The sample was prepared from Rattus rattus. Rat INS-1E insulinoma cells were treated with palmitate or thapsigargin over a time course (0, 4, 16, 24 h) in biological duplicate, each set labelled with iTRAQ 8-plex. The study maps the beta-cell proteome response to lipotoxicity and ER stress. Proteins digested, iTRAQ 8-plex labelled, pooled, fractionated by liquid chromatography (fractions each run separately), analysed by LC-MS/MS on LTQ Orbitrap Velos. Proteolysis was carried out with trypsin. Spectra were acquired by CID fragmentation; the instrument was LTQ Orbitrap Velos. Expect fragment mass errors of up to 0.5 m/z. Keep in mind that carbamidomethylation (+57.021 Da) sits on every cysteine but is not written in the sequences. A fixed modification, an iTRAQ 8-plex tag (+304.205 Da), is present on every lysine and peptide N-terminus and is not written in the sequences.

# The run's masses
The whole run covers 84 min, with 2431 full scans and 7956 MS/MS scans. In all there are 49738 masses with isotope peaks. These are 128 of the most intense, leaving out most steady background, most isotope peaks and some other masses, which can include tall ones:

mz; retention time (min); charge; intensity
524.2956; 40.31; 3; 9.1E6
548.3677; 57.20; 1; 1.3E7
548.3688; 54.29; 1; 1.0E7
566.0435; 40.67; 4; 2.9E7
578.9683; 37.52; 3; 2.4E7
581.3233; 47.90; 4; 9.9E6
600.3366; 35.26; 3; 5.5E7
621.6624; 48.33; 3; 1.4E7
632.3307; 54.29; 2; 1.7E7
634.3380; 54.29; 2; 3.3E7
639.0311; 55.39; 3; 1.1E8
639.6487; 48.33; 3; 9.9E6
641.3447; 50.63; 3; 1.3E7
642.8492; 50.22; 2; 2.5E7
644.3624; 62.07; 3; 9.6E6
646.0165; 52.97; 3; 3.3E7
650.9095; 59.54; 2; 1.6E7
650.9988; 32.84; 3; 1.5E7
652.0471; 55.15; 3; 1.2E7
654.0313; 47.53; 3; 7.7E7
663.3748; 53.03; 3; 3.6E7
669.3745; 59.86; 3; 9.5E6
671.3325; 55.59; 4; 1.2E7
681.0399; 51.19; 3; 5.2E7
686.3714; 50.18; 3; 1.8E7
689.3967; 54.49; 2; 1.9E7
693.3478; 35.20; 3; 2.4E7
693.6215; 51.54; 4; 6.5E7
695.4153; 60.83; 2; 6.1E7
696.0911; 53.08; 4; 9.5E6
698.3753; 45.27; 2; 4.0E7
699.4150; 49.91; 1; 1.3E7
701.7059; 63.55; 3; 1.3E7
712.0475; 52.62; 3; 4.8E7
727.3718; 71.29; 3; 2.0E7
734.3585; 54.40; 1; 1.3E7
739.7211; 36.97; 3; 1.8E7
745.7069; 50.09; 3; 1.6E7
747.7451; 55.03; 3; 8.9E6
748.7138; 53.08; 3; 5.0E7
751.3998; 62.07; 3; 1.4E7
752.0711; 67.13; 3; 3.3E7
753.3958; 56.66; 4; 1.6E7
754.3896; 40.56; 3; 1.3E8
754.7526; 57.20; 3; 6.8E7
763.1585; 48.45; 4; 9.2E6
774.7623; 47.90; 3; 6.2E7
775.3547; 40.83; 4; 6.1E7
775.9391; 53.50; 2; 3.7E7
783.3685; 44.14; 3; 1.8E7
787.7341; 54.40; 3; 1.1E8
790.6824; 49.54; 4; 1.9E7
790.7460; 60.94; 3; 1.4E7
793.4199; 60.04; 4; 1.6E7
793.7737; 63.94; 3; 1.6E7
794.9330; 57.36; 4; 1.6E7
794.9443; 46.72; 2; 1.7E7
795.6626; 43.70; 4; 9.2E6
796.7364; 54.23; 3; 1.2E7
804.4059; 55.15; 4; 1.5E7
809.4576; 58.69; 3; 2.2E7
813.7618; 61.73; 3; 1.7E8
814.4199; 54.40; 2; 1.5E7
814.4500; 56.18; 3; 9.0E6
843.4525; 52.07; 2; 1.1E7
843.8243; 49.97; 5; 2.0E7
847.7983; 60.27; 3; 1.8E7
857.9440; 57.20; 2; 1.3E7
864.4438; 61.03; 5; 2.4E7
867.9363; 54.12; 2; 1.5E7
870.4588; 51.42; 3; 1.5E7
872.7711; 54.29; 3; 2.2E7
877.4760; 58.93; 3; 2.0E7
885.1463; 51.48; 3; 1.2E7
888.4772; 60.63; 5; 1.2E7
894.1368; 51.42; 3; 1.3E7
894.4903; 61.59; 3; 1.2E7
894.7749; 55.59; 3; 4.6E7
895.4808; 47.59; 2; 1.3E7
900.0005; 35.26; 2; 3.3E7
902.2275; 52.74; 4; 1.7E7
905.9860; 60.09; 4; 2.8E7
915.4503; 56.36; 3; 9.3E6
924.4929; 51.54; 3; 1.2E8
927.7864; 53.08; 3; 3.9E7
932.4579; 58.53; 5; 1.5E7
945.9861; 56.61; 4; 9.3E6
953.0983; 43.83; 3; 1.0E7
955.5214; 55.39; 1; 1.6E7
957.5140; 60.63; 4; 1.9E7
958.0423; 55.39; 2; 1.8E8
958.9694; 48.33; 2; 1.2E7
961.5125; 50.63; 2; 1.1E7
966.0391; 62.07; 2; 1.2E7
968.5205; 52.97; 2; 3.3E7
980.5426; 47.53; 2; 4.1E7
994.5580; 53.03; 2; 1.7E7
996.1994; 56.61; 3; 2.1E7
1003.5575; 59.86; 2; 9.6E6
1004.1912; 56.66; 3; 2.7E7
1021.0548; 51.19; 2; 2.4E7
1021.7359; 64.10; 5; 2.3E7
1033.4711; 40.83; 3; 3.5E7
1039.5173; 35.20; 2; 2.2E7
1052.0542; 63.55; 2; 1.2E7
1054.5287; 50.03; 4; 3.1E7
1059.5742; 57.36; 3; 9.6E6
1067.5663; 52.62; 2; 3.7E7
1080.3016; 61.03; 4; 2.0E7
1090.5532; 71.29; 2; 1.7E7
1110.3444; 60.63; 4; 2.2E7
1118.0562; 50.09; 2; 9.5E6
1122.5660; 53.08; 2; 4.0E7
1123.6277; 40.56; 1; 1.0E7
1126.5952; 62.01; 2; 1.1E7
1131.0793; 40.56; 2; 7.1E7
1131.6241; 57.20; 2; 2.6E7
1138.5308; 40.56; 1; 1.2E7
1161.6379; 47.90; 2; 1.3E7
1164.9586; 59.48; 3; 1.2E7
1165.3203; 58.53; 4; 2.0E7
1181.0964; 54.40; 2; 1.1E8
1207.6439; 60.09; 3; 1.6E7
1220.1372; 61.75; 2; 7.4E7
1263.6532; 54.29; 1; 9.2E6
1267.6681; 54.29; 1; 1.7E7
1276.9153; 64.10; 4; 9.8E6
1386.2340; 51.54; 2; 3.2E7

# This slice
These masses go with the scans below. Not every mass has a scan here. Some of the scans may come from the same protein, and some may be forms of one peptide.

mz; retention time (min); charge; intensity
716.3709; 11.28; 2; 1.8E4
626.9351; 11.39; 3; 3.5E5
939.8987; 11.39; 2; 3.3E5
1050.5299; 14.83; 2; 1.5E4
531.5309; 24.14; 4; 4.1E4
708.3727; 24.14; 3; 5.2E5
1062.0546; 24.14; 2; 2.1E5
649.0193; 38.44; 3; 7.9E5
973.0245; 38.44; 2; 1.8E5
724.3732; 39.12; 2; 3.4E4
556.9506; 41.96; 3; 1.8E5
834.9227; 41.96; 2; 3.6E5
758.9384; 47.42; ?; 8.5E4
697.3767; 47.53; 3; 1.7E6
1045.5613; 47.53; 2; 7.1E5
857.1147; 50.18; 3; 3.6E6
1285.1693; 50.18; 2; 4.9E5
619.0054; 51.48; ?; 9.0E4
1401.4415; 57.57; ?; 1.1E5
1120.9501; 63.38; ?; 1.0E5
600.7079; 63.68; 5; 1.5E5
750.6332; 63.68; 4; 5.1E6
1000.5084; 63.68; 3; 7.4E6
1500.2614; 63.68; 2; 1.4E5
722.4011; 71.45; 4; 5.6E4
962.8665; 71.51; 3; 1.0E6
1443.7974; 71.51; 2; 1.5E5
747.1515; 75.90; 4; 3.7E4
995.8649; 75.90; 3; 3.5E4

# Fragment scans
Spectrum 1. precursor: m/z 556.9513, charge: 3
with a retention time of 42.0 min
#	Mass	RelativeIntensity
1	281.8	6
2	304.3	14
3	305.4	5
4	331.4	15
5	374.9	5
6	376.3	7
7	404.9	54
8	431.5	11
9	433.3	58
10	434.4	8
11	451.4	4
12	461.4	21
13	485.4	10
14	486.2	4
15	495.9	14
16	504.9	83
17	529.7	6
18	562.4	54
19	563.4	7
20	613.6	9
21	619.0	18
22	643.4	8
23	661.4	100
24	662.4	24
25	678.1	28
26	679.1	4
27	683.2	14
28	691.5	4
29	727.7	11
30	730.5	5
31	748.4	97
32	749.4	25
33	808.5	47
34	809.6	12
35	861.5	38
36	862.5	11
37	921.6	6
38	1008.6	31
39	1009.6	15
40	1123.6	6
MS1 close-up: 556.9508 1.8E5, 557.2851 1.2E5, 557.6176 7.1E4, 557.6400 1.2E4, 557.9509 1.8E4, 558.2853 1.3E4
Fragment ions: 304.3: y2 +ER; 331.4: y5++ +DLE; 748.4: y6 +S; 374.9: y6++; 861.5: y7 +I; 431.5: y7++; 1008.6: y8 +M(ox); 281.8: b2++ +QE; 808.5: b4 +VM(ox); 404.9: b4++; 921.6: b5 +I; 461.4: b5++; 1123.6: b7 +SD; 683.2: b9++ +LE; 730.5: y6-H2O; 433.3: y3 or b1; 495.9: b6-H2O++ or y8-H2O++; 504.9: y8++ or b6++; 562.4: b2 or b7++; 619.0: y10++ or b8++; 661.4: y5 or b3; 749.4: y6 isotope; 809.6: b4 isotope; 862.5: y7 isotope; 1009.6: y8 isotope
Interpretation: QEVM(ox)ISDLEER
How sure: 99%
Source protein: Myosin-10 (Myh10, Q9JLT0, Rattus norvegicus)

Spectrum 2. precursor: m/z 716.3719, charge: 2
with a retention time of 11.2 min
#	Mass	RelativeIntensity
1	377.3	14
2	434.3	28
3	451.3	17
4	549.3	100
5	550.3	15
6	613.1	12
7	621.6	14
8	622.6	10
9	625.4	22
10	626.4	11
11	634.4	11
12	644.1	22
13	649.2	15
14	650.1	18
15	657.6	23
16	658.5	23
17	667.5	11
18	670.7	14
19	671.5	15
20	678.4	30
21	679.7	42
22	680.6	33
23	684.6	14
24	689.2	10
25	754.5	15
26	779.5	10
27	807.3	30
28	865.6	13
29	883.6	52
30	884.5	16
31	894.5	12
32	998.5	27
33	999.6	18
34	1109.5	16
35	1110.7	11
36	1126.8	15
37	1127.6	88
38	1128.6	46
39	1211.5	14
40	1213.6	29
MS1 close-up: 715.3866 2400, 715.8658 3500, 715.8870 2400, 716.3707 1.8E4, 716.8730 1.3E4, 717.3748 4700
Fragment ions: 451.3: y1 +K; 625.4: y3 +SS; 754.5: y4 +E; 883.6: y5 +E; 998.5: y6 +D; 434.3: b1 +E; 549.3: b2 +D; 678.4: b3 +E; 807.3: b4 +E; 894.5: b5 +S; 550.3: b2 isotope; 626.4: y3 isotope; 884.5: y5 isotope; 999.6: y6 isotope
Interpretation: EDEESSK
How sure: 99%
Source protein: E3 ubiquitin-protein ligase TRIP12 (Trip12, F1LP64, Rattus norvegicus)

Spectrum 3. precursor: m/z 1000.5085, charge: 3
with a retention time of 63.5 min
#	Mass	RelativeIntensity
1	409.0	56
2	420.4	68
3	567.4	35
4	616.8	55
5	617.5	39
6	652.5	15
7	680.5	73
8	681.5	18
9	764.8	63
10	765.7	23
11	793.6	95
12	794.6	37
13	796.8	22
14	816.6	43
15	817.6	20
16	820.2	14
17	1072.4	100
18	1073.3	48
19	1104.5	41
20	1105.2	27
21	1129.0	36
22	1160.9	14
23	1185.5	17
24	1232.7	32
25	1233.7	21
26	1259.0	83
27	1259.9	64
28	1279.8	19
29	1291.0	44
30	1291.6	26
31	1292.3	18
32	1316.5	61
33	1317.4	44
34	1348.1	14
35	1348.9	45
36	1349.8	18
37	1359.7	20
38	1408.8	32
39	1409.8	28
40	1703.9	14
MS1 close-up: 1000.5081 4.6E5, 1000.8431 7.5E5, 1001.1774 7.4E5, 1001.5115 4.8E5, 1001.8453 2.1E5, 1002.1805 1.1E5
Fragment ions: 816.6: y6; 409.0: y6++; 1232.7: y10; 796.8: y13++ +PM(ox)D; 1104.5: y18++; 1160.9: y19++ +L; 1291.0: y21++ +FL; 420.4: b1 +D; 567.4: b2 +F; 680.5: b3 +L; 793.6: b4 +L; 1279.8: b8; 1408.8: b9 +E; 1703.9: y14-NH3; 652.5: a3; 681.5: b3 isotope; 794.6: b4 isotope; 817.6: y6 isotope; 1233.7: y10 isotope; 1409.8: b9 isotope
Interpretation: DFLLPFLEEPM(ox)DTEADLQFRPR
How sure: 90%
Source protein: 26S proteasome non-ATPase regulatory subunit 3 (Psmd3, A6HIT6, Rattus norvegicus)

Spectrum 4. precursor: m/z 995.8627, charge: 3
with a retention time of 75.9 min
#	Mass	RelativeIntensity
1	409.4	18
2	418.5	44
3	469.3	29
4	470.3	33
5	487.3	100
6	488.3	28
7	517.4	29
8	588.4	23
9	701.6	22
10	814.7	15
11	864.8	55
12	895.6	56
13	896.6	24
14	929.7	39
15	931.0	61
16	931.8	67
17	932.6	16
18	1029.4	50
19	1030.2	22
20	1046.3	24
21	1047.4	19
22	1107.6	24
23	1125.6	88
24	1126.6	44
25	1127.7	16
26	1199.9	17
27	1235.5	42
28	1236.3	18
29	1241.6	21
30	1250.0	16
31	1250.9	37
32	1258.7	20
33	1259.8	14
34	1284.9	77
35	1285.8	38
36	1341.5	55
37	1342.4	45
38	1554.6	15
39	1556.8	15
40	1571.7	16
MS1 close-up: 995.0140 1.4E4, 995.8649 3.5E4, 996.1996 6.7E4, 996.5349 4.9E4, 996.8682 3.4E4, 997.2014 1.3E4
Fragment ions: 487.3: y4; 895.6: y8; 1125.6: y10 +ET; 1571.7: y13 +W(diox)ID; 864.8: y14++ +R; 1029.4: y17++ +TLD; 1199.9: y20++ +LLD; 1235.5: y21++ +A; 1284.9: y22++ +V; 418.5: b1 +L; 517.4: b2 +V; 588.4: b3 +A; 701.6: b4 +L; 814.7: b5 +L; 929.7: b6 +D; 1258.7: b9 +TLD; 931.0: b13++; 1046.3: b15++ +ET; 1250.0: b19++; 469.3: y4-H2O; 470.3: y4-NH3; 1107.6: y10-H2O; 1241.6: b19-H2O++ or b19-NH3++; 488.3: y4 isotope; 896.6: y8 isotope; 1126.6: y10 isotope; 1259.8: b9 isotope
Interpretation: LVALLDTLDRW(diox)IDETPPVDQPSR
How sure: 85%
Source protein: Serine/threonine-protein phosphatase 2A activator (Ptpa, A0ABK0L0P6, Rattus norvegicus)

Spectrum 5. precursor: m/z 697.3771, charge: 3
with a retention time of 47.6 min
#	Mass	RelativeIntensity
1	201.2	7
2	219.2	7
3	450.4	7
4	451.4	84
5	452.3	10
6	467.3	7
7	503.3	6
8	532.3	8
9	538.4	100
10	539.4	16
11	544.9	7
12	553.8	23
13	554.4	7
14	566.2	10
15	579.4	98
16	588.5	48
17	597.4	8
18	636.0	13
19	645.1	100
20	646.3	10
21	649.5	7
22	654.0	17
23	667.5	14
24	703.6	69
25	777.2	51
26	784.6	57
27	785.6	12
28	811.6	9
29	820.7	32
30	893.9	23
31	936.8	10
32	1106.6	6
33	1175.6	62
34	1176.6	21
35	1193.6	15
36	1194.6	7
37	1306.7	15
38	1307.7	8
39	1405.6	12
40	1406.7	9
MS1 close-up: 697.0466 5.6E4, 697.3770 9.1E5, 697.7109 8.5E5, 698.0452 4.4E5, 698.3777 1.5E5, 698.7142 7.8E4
Fragment ions: 451.4: y1 +K; 538.4: y2 +S; 784.6: y4 +VF; 532.3: b2 +NL; 503.3: b6++; 1106.6: b7 +T; 553.8: b7++; 1193.6: b8 +S; 597.4: b8++; 1306.7: b9 +L; 654.0: b9++; 1405.6: b10 +V; 703.6: b10++; 777.2: b11++ +F; 820.7: b12++ +S; 667.5: y3-H2O; 649.5: y9-H2O++; 544.9: b7-H2O++; 1175.6: b8-H2O; 588.5: b8-H2O++; 645.1: b9-H2O++; 811.6: b12-H2O++; 452.3: y1 isotope; 539.4: y2 isotope; 785.6: y4 isotope; 1176.6: b8-H2O isotope; 1194.6: b8 isotope; 1307.7: b9 isotope; 1406.7: b10 isotope
Interpretation: NLNEDDTSLVFSK
How sure: 99%
Source protein: Neurolysin, mitochondrial (Nln, P42676, Rattus norvegicus)

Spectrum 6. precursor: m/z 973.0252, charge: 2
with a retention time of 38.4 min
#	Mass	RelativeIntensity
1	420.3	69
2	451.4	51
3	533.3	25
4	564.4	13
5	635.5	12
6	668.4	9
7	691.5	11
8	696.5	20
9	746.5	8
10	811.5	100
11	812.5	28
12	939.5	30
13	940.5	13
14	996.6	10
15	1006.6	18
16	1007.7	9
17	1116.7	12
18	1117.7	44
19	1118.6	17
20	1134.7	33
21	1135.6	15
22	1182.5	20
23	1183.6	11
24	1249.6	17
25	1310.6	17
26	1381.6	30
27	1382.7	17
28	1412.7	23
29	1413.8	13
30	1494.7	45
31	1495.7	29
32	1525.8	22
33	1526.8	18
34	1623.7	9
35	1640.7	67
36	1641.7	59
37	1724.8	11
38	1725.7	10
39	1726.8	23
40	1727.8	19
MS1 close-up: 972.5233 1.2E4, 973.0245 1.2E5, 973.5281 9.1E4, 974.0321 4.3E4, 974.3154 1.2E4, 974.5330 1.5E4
Fragment ions: 451.4: y1 +K; 564.4: y2 +I; 635.5: y3 +A; 1006.6: y7; 1134.7: y8 +Q; 1249.6: y9 +D; 1412.7: y10 +Y; 1525.8: y11 +I; 420.3: b1 +D; 533.3: b2 +I; 696.5: b3 +Y; 811.5: b4 +D; 939.5: b5 +Q; 996.6: b6 +G; 1182.5: b8 +GE; 1310.6: b9 +Q; 1381.6: b10 +A; 1494.7: b11 +I; 746.5: y4-NH3; 1116.7: y8-H2O; 1117.7: y8-NH3; 668.4: a3; 812.5: b4 isotope; 940.5: b5 isotope; 1007.7: y7 isotope; 1118.6: y8-NH3 isotope; 1135.6: y8 isotope; 1183.6: b8 isotope; 1382.7: b10 isotope; 1413.8: y10 isotope; 1495.7: b11 isotope; 1526.8: y11 isotope
Interpretation: DIYDQGGEQAIK
How sure: 99%
Source protein: DnaJ (Hsp40) homolog, subfamily A, member 4 (Dnaja4, Q4QR73, Rattus norvegicus)

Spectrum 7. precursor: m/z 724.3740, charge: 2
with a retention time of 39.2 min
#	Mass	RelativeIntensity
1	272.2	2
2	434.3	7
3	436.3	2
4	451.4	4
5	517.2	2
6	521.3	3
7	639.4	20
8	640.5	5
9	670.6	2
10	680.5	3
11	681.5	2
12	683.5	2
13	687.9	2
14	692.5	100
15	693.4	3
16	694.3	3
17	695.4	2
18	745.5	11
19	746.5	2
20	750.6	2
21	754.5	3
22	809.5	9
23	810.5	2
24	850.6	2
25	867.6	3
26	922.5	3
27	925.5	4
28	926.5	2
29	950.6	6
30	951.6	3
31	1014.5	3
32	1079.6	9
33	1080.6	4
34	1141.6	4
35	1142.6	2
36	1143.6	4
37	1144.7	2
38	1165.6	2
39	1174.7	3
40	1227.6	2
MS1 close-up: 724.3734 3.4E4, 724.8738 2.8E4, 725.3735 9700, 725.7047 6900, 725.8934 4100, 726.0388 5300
Fragment ions: 639.4: y5; 754.5: y6 +D; 867.6: y7 +I; 1014.5: y8 +M(ox); 434.3: b1 +E; 809.5: b4 +M(ox)ID; 922.5: b5 +I; 640.5: y5 isotope; 810.5: b4 isotope
Interpretation: EM(ox)IDIYSTR
How sure: 99%
Source protein: 26S proteasome non-ATPase regulatory subunit 3 (Psmd3, A6HIT6, Rattus norvegicus)

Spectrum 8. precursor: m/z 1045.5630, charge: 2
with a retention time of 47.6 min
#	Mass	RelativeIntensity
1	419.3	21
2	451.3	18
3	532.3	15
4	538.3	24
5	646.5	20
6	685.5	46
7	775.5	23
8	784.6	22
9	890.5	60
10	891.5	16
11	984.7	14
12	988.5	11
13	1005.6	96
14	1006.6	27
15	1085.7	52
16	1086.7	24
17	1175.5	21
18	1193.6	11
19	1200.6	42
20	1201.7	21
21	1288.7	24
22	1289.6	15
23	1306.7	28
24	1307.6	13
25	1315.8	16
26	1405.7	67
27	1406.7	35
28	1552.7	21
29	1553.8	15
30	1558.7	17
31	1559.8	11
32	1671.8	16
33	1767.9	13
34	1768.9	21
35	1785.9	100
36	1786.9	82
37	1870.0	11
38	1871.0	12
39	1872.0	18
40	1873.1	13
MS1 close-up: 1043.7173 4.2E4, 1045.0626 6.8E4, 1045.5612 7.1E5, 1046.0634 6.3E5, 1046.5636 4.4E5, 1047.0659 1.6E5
Same neutral mass as scan 5, at another charge and at about the same time. Recurring here: that scan's b2, b8, b9, b10, y1, y2 and y4.
Fragment ions: 451.3: y1 +K; 538.3: y2 +S; 685.5: y3 +F; 784.6: y4 +V; 984.7: y6 +SL; 1085.7: y7 +T; 1200.6: y8 +D; 1315.8: y9 +D; 1558.7: y11 +NE; 1671.8: y12 +L; 419.3: b1 +N; 532.3: b2 +L; 646.5: b3 +N; 775.5: b4 +E; 890.5: b5 +D; 1005.6: b6 +D; 1193.6: b8 +TS; 1306.7: b9 +L; 1405.7: b10 +V; 1552.7: b11 +F; 988.5: b6-NH3; 1175.5: b8-H2O; 1288.7: b9-H2O; 891.5: b5 isotope; 1006.6: b6 isotope; 1086.7: y7 isotope; 1201.7: y8 isotope; 1289.6: b9-H2O isotope; 1307.6: b9 isotope; 1406.7: b10 isotope; 1553.8: b11 isotope; 1559.8: y11 isotope
Interpretation: NLNEDDTSLVFSK
How sure: 99%
Source protein: Neurolysin, mitochondrial (Nln, P42676, Rattus norvegicus)

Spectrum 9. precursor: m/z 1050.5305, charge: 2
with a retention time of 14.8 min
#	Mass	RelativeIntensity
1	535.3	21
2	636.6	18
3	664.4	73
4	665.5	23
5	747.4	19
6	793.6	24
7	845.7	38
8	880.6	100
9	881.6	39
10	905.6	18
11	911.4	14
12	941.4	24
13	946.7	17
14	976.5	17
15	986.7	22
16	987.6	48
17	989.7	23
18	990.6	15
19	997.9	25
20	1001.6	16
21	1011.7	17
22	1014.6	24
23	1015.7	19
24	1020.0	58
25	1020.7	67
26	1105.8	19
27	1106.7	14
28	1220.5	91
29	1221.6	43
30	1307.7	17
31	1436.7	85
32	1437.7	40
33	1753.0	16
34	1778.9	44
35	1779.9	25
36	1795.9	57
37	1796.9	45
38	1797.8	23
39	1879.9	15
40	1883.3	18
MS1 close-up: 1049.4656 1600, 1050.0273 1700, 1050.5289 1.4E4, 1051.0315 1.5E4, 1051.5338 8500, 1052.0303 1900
Fragment ions: 793.6: y5; 880.6: y6 +S; 1436.7: y12; 535.3: b2 +TE; 664.4: b3 +E; 905.6: b6 +PSG; 976.5: b7 +A; 1105.8: b8 +E; 1220.5: b9 +D; 1307.7: b10 +S; 636.6: a3; 665.5: b3 isotope; 881.6: y6 isotope; 1106.7: b8 isotope; 1221.6: b9 isotope; 1437.7: y12 isotope
Interpretation: TEEPSGAEDSPSGTK
How sure: 99%
Source protein: C3H1-type domain-containing protein (Zc3h11a, A0ABK0LL44, Rattus norvegicus)

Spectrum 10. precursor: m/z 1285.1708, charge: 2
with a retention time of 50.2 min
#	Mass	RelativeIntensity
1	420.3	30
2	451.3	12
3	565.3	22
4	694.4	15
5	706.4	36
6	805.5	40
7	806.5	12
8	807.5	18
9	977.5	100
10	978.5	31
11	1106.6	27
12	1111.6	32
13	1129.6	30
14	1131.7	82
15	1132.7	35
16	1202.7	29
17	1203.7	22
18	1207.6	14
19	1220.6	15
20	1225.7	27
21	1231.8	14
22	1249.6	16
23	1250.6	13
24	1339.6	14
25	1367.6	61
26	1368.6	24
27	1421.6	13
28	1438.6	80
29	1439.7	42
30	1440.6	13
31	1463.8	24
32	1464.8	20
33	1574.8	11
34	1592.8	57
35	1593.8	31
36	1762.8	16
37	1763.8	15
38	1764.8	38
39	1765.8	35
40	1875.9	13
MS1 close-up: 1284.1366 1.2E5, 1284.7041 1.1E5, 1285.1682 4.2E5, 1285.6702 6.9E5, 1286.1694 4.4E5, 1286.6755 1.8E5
Fragment ions: 451.3: y1 +K; 565.3: y2 +N; 694.4: y3 +E; 807.5: y4 +L; 1131.7: y7 +PNI; 1202.7: y8 +A; 1463.8: y11 +GGF; 1592.8: y12 +E; 1764.8: y14 +GD; 420.3: b1 +D; 706.4: b4 +ATN; 805.5: b5 +V; 977.5: b7 +GD; 1106.6: b8 +E; 1220.6: b10 +GG; 1367.6: b11 +F; 1438.6: b12 +A; 1762.8: b15 +PNI; 1875.9: b16 +L; 1574.8: y12-H2O; 1421.6: b12-NH3; 1339.6: a11; 806.5: b5 isotope; 978.5: b7 isotope; 1132.7: y7 isotope; 1203.7: y8 isotope; 1368.6: b11 isotope; 1439.7: b12 isotope; 1464.8: y11 isotope; 1593.8: y12 isotope; 1763.8: b15 isotope; 1765.8: y14 isotope
Interpretation: DATNVGDEGGFAPNILENK
How sure: 99%
Source protein: Alpha-enolase (Eno1, P04764, Rattus norvegicus)

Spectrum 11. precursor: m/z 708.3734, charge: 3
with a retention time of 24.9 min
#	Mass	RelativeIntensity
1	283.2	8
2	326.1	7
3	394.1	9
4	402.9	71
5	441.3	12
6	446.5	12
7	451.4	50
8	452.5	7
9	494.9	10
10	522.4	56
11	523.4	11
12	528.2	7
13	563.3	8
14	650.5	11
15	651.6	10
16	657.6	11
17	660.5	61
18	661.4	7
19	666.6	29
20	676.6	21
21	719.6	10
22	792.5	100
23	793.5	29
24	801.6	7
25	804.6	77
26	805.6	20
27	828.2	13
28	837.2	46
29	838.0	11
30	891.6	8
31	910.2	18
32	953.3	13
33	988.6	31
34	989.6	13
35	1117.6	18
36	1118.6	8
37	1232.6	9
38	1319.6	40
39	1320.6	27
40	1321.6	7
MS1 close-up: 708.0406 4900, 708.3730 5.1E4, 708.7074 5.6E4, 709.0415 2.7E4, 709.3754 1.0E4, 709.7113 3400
Fragment ions: 451.4: y1 +K; 522.4: y2 +A; 650.5: y3 +Q; 326.1: y3++; 804.6: y5 +PG; 402.9: y5++; 891.6: y6 +S; 446.5: y6++; 666.6: y10++; 563.3: b2 +EE; 792.5: b5 +TGA; 988.6: b7 +PV; 1117.6: b8 +E; 1232.6: b9 +D; 1319.6: b10 +S; 660.5: b10++; 801.6: b13++ +PGQ; 837.2: b14++ +A; 657.6: y10-H2O++; 828.2: b14-H2O++; 494.9: b7++ or y7-H2O++; 452.5: y1 isotope; 523.4: y2 isotope; 793.5: b5 isotope; 805.6: y5 isotope; 989.6: b7 isotope; 1118.6: b8 isotope; 1320.6: b10 isotope
Interpretation: EETGAPVEDSPGQAK
How sure: 99%
Source protein: Secretogranin-1 (Chgb, O35314, Rattus norvegicus)

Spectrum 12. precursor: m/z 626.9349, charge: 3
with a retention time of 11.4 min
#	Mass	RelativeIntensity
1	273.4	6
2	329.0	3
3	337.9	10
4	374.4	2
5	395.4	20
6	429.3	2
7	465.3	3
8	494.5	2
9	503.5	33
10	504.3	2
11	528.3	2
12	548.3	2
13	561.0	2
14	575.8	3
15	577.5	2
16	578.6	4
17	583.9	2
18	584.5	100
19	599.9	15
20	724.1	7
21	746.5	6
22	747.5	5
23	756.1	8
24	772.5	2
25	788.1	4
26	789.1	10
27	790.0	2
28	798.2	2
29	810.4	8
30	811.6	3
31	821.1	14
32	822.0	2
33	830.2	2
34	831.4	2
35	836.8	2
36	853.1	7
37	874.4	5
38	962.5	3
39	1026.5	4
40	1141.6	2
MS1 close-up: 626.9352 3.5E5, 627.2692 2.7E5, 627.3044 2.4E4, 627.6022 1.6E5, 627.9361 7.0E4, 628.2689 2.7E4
Fragment ions: 337.9: y5++; 789.1: y6 +D; 395.4: y6++; 503.5: y8++ +TD; 561.0: y9++ +D; 374.4: y9+++; 465.3: b1 +C; 874.4: b4 +M(diox)MD; 853.1: b11++; 790.0: y6 isotope
Interpretation: CM(diox)MDTDDEVRDR
How sure: 50%
Alternatives: CMM(diox)DTDDEVRDR - 40%
Source protein: Coatomer subunit gamma-2 (Copg2, D4ABY2, Rattus norvegicus)

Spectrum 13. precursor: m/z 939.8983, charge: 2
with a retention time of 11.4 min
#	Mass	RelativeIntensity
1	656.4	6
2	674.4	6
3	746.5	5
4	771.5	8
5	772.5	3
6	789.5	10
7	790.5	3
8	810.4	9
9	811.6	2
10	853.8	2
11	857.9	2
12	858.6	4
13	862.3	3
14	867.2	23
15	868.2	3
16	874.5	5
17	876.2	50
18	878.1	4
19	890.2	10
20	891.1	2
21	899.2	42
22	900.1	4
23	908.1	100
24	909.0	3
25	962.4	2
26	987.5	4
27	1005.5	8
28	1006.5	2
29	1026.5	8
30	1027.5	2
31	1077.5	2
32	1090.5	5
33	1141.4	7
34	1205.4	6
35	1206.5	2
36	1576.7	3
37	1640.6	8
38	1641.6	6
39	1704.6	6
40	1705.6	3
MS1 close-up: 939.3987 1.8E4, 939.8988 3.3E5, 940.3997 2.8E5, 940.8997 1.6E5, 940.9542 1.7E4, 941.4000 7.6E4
Fragment ions: 674.4: y5; 789.5: y6 +D; 1005.5: y8 +TD; 874.5: b4; 1090.5: b6 +TD; 1205.4: b7 +D; 1704.6: b11; 656.4: y5-H2O; 771.5: y6-H2O; 987.5: y8-H2O; 790.5: y6 isotope; 1006.5: y8 isotope; 1206.5: b7 isotope; 1705.6: b11 isotope
Interpretation: CM(ox)M(ox)DTDDEVRDR
How sure: 90%
Source protein: Coatomer subunit gamma-2 (Copg2, D4ABY2, Rattus norvegicus)

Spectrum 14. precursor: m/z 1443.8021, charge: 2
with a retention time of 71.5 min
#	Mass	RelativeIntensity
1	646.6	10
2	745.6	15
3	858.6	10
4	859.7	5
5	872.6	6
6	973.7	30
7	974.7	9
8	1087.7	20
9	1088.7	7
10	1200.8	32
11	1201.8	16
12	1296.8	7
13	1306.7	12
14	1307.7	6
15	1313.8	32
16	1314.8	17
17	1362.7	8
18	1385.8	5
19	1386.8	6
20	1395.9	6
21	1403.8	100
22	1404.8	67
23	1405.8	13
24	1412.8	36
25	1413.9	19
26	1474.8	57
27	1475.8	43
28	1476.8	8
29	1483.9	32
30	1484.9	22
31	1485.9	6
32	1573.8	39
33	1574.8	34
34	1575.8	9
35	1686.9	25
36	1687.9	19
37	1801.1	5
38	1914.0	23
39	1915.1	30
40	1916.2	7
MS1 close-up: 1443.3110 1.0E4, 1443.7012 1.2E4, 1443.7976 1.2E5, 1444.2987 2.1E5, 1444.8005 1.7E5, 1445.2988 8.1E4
Fragment ions: 872.6: y7; 1306.7: y11; 1403.8: y12 +P; 1474.8: y13 +A; 1573.8: y14 +V; 1686.9: y15 +I; 1914.0: y17 +NL; 646.6: b3 +INN; 745.6: b4 +V; 858.6: b5 +I; 973.7: b6 +D; 1087.7: b7 +N; 1200.8: b8 +L; 1313.8: b9 +I; 1412.8: b10 +V; 1483.9: b11 +A; 1385.8: y12-H2O; 1386.8: y12-NH3; 1296.8: b9-NH3; 1395.9: b10-NH3; 859.7: b5 isotope; 974.7: b6 isotope; 1088.7: b7 isotope; 1201.8: b8 isotope; 1307.7: y11 isotope; 1314.8: b9 isotope; 1404.8: y12 isotope; 1413.9: b10 isotope; 1475.8: y13 isotope; 1484.9: b11 isotope; 1574.8: y14 isotope; 1687.9: y15 isotope; 1915.1: y17 isotope
Interpretation: INNVIDNLIVAPGTFEVQIEEVR
How sure: 99%
Source protein: RCG62739, isoform CRA_b (rCG_62739, A6J6M3, Rattus norvegicus)

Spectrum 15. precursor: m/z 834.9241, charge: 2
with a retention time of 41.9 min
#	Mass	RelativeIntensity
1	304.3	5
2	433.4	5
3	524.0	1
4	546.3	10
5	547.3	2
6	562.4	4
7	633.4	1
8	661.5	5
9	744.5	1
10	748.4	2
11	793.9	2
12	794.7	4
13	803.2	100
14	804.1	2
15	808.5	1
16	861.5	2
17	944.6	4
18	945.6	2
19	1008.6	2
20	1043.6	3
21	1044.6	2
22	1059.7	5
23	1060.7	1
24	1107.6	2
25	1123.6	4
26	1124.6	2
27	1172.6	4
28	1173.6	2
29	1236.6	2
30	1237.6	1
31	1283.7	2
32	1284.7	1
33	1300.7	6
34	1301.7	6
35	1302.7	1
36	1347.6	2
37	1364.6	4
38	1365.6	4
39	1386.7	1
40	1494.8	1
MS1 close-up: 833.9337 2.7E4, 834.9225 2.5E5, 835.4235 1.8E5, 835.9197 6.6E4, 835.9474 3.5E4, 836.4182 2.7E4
The same neutral mass as scan 1, in a different charge state and at about the same time. The peaks in common include scan 1's b4, b7, y2, y6 and y7.
Fragment ions: 304.3: y2 +ER; 546.3: y4 +LE; 748.4: y6 +SD; 861.5: y7 +I; 1107.6: y9 +VM(ox); 1236.6: y10 +E; 562.4: b2 +QE; 808.5: b4 +VM(ox); 1123.6: b7 +ISD; 1365.6: b9 +LE; 1494.8: b10 +E; 633.4: a3; 547.3: y4 isotope; 1124.6: b7 isotope; 1237.6: y10 isotope
Interpretation: QEVM(ox)ISDLEER
How sure: 99%
Source protein: Myosin-10 (Myh10, Q9JLT0, Rattus norvegicus)

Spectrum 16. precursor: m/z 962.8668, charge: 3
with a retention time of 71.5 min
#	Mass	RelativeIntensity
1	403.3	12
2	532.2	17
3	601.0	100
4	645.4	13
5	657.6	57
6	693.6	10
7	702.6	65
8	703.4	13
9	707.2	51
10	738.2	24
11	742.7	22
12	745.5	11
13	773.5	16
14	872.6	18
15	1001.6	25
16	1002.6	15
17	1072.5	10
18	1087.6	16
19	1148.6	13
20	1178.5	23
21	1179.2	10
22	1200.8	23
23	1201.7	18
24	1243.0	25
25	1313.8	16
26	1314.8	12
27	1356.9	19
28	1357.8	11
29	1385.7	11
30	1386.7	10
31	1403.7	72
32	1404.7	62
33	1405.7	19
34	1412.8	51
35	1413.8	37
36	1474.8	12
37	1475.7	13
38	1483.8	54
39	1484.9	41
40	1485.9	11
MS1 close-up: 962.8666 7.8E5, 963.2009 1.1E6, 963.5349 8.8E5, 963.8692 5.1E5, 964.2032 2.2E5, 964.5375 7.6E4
Same neutral mass as scan 14, at another charge and at about the same time. Shared peaks include that scan's b7, b8, b9, b10, b11, y7, y12 and y13.
Fragment ions: 403.3: y3 +EVR; 532.2: y4 +E; 645.4: y5 +I; 773.5: y6 +Q; 872.6: y7 +V; 1001.6: y8 +E; 1148.6: y9 +F; 1403.7: y12 +PGT; 702.6: y12++; 1474.8: y13 +A; 738.2: y13++; 745.5: b4; 1087.6: b7 +IDN; 1200.8: b8 +L; 601.0: b8++; 1313.8: b9 +I; 657.6: b9++; 1412.8: b10 +V; 707.2: b10++; 1483.8: b11 +A; 742.7: b11++; 1243.0: b20++; 1356.9: b22++ +EV; 1385.7: y12-H2O; 693.6: y12-H2O++; 1178.5: y21++ or b19++; 1002.6: y8 isotope; 1201.7: b8 isotope; 1314.8: b9 isotope; 1386.7: y12-H2O isotope; 1404.7: y12 isotope; 1413.8: b10 isotope; 1475.7: y13 isotope; 1484.9: b11 isotope
Interpretation: INNVIDNLIVAPGTFEVQIEEVR
How sure: 99%
Source protein: RCG62739, isoform CRA_b (rCG_62739, A6J6M3, Rattus norvegicus)

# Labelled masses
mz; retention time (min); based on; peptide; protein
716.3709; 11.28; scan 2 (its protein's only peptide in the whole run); EDEESSK; Trip12 (rests on one peptide)
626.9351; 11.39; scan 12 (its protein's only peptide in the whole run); CM(diox)MDTDDEVRDR (site uncertain); Copg2 (rests on one peptide)
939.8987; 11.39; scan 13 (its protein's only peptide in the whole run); CM(ox)M(ox)DTDDEVRDR; Copg2 (rests on one peptide)
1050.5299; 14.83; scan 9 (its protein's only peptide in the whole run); TEEPSGAEDSPSGTK; Zc3h11a (rests on one peptide)
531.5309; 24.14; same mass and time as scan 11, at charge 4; EETGAPVEDSPGQAK; Chgb
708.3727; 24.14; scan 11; EETGAPVEDSPGQAK; Chgb
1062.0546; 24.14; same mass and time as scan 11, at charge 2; EETGAPVEDSPGQAK; Chgb
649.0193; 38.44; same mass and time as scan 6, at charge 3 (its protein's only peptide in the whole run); DIYDQGGEQAIK; Dnaja4 (rests on one peptide)
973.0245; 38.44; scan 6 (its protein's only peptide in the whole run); DIYDQGGEQAIK; Dnaja4 (rests on one peptide)
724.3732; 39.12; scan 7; EM(ox)IDIYSTR; Psmd3
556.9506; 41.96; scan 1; QEVM(ox)ISDLEER; Myh10
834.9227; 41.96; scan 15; QEVM(ox)ISDLEER; Myh10
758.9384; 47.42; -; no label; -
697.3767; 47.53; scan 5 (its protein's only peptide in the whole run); NLNEDDTSLVFSK; Nln (rests on one peptide)
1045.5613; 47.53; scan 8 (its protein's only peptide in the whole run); NLNEDDTSLVFSK; Nln (rests on one peptide)
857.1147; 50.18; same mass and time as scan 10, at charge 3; DATNVGDEGGFAPNILENK; Eno1
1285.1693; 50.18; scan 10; DATNVGDEGGFAPNILENK; Eno1
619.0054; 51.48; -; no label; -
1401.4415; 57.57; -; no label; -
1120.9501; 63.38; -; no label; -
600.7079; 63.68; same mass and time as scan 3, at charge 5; DFLLPFLEEPM(ox)DTEADLQFRPR; Psmd3
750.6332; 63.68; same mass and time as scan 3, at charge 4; DFLLPFLEEPM(ox)DTEADLQFRPR; Psmd3
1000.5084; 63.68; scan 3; DFLLPFLEEPM(ox)DTEADLQFRPR; Psmd3
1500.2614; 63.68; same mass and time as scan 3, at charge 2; DFLLPFLEEPM(ox)DTEADLQFRPR; Psmd3
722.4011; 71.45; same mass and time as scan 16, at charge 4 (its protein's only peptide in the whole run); INNVIDNLIVAPGTFEVQIEEVR; RCG62739, isoform CRA_b (A6J6M3) (rests on one peptide)
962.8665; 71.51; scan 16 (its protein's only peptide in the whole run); INNVIDNLIVAPGTFEVQIEEVR; RCG62739, isoform CRA_b (A6J6M3) (rests on one peptide)
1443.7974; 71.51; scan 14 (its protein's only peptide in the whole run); INNVIDNLIVAPGTFEVQIEEVR; RCG62739, isoform CRA_b (A6J6M3) (rests on one peptide)
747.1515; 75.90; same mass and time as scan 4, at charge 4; LVALLDTLDRW(diox)IDETPPVDQPSR; Ptpa
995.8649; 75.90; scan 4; LVALLDTLDRW(diox)IDETPPVDQPSR; Ptpa

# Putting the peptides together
- Scans 3 and 7: 2 peptides of 26S proteasome non-ATPase regulatory subunit 3 (Psmd3, A6HIT6, Rattus norvegicus). These scans cover residues 125-146 and 458-466 of its 530 residues.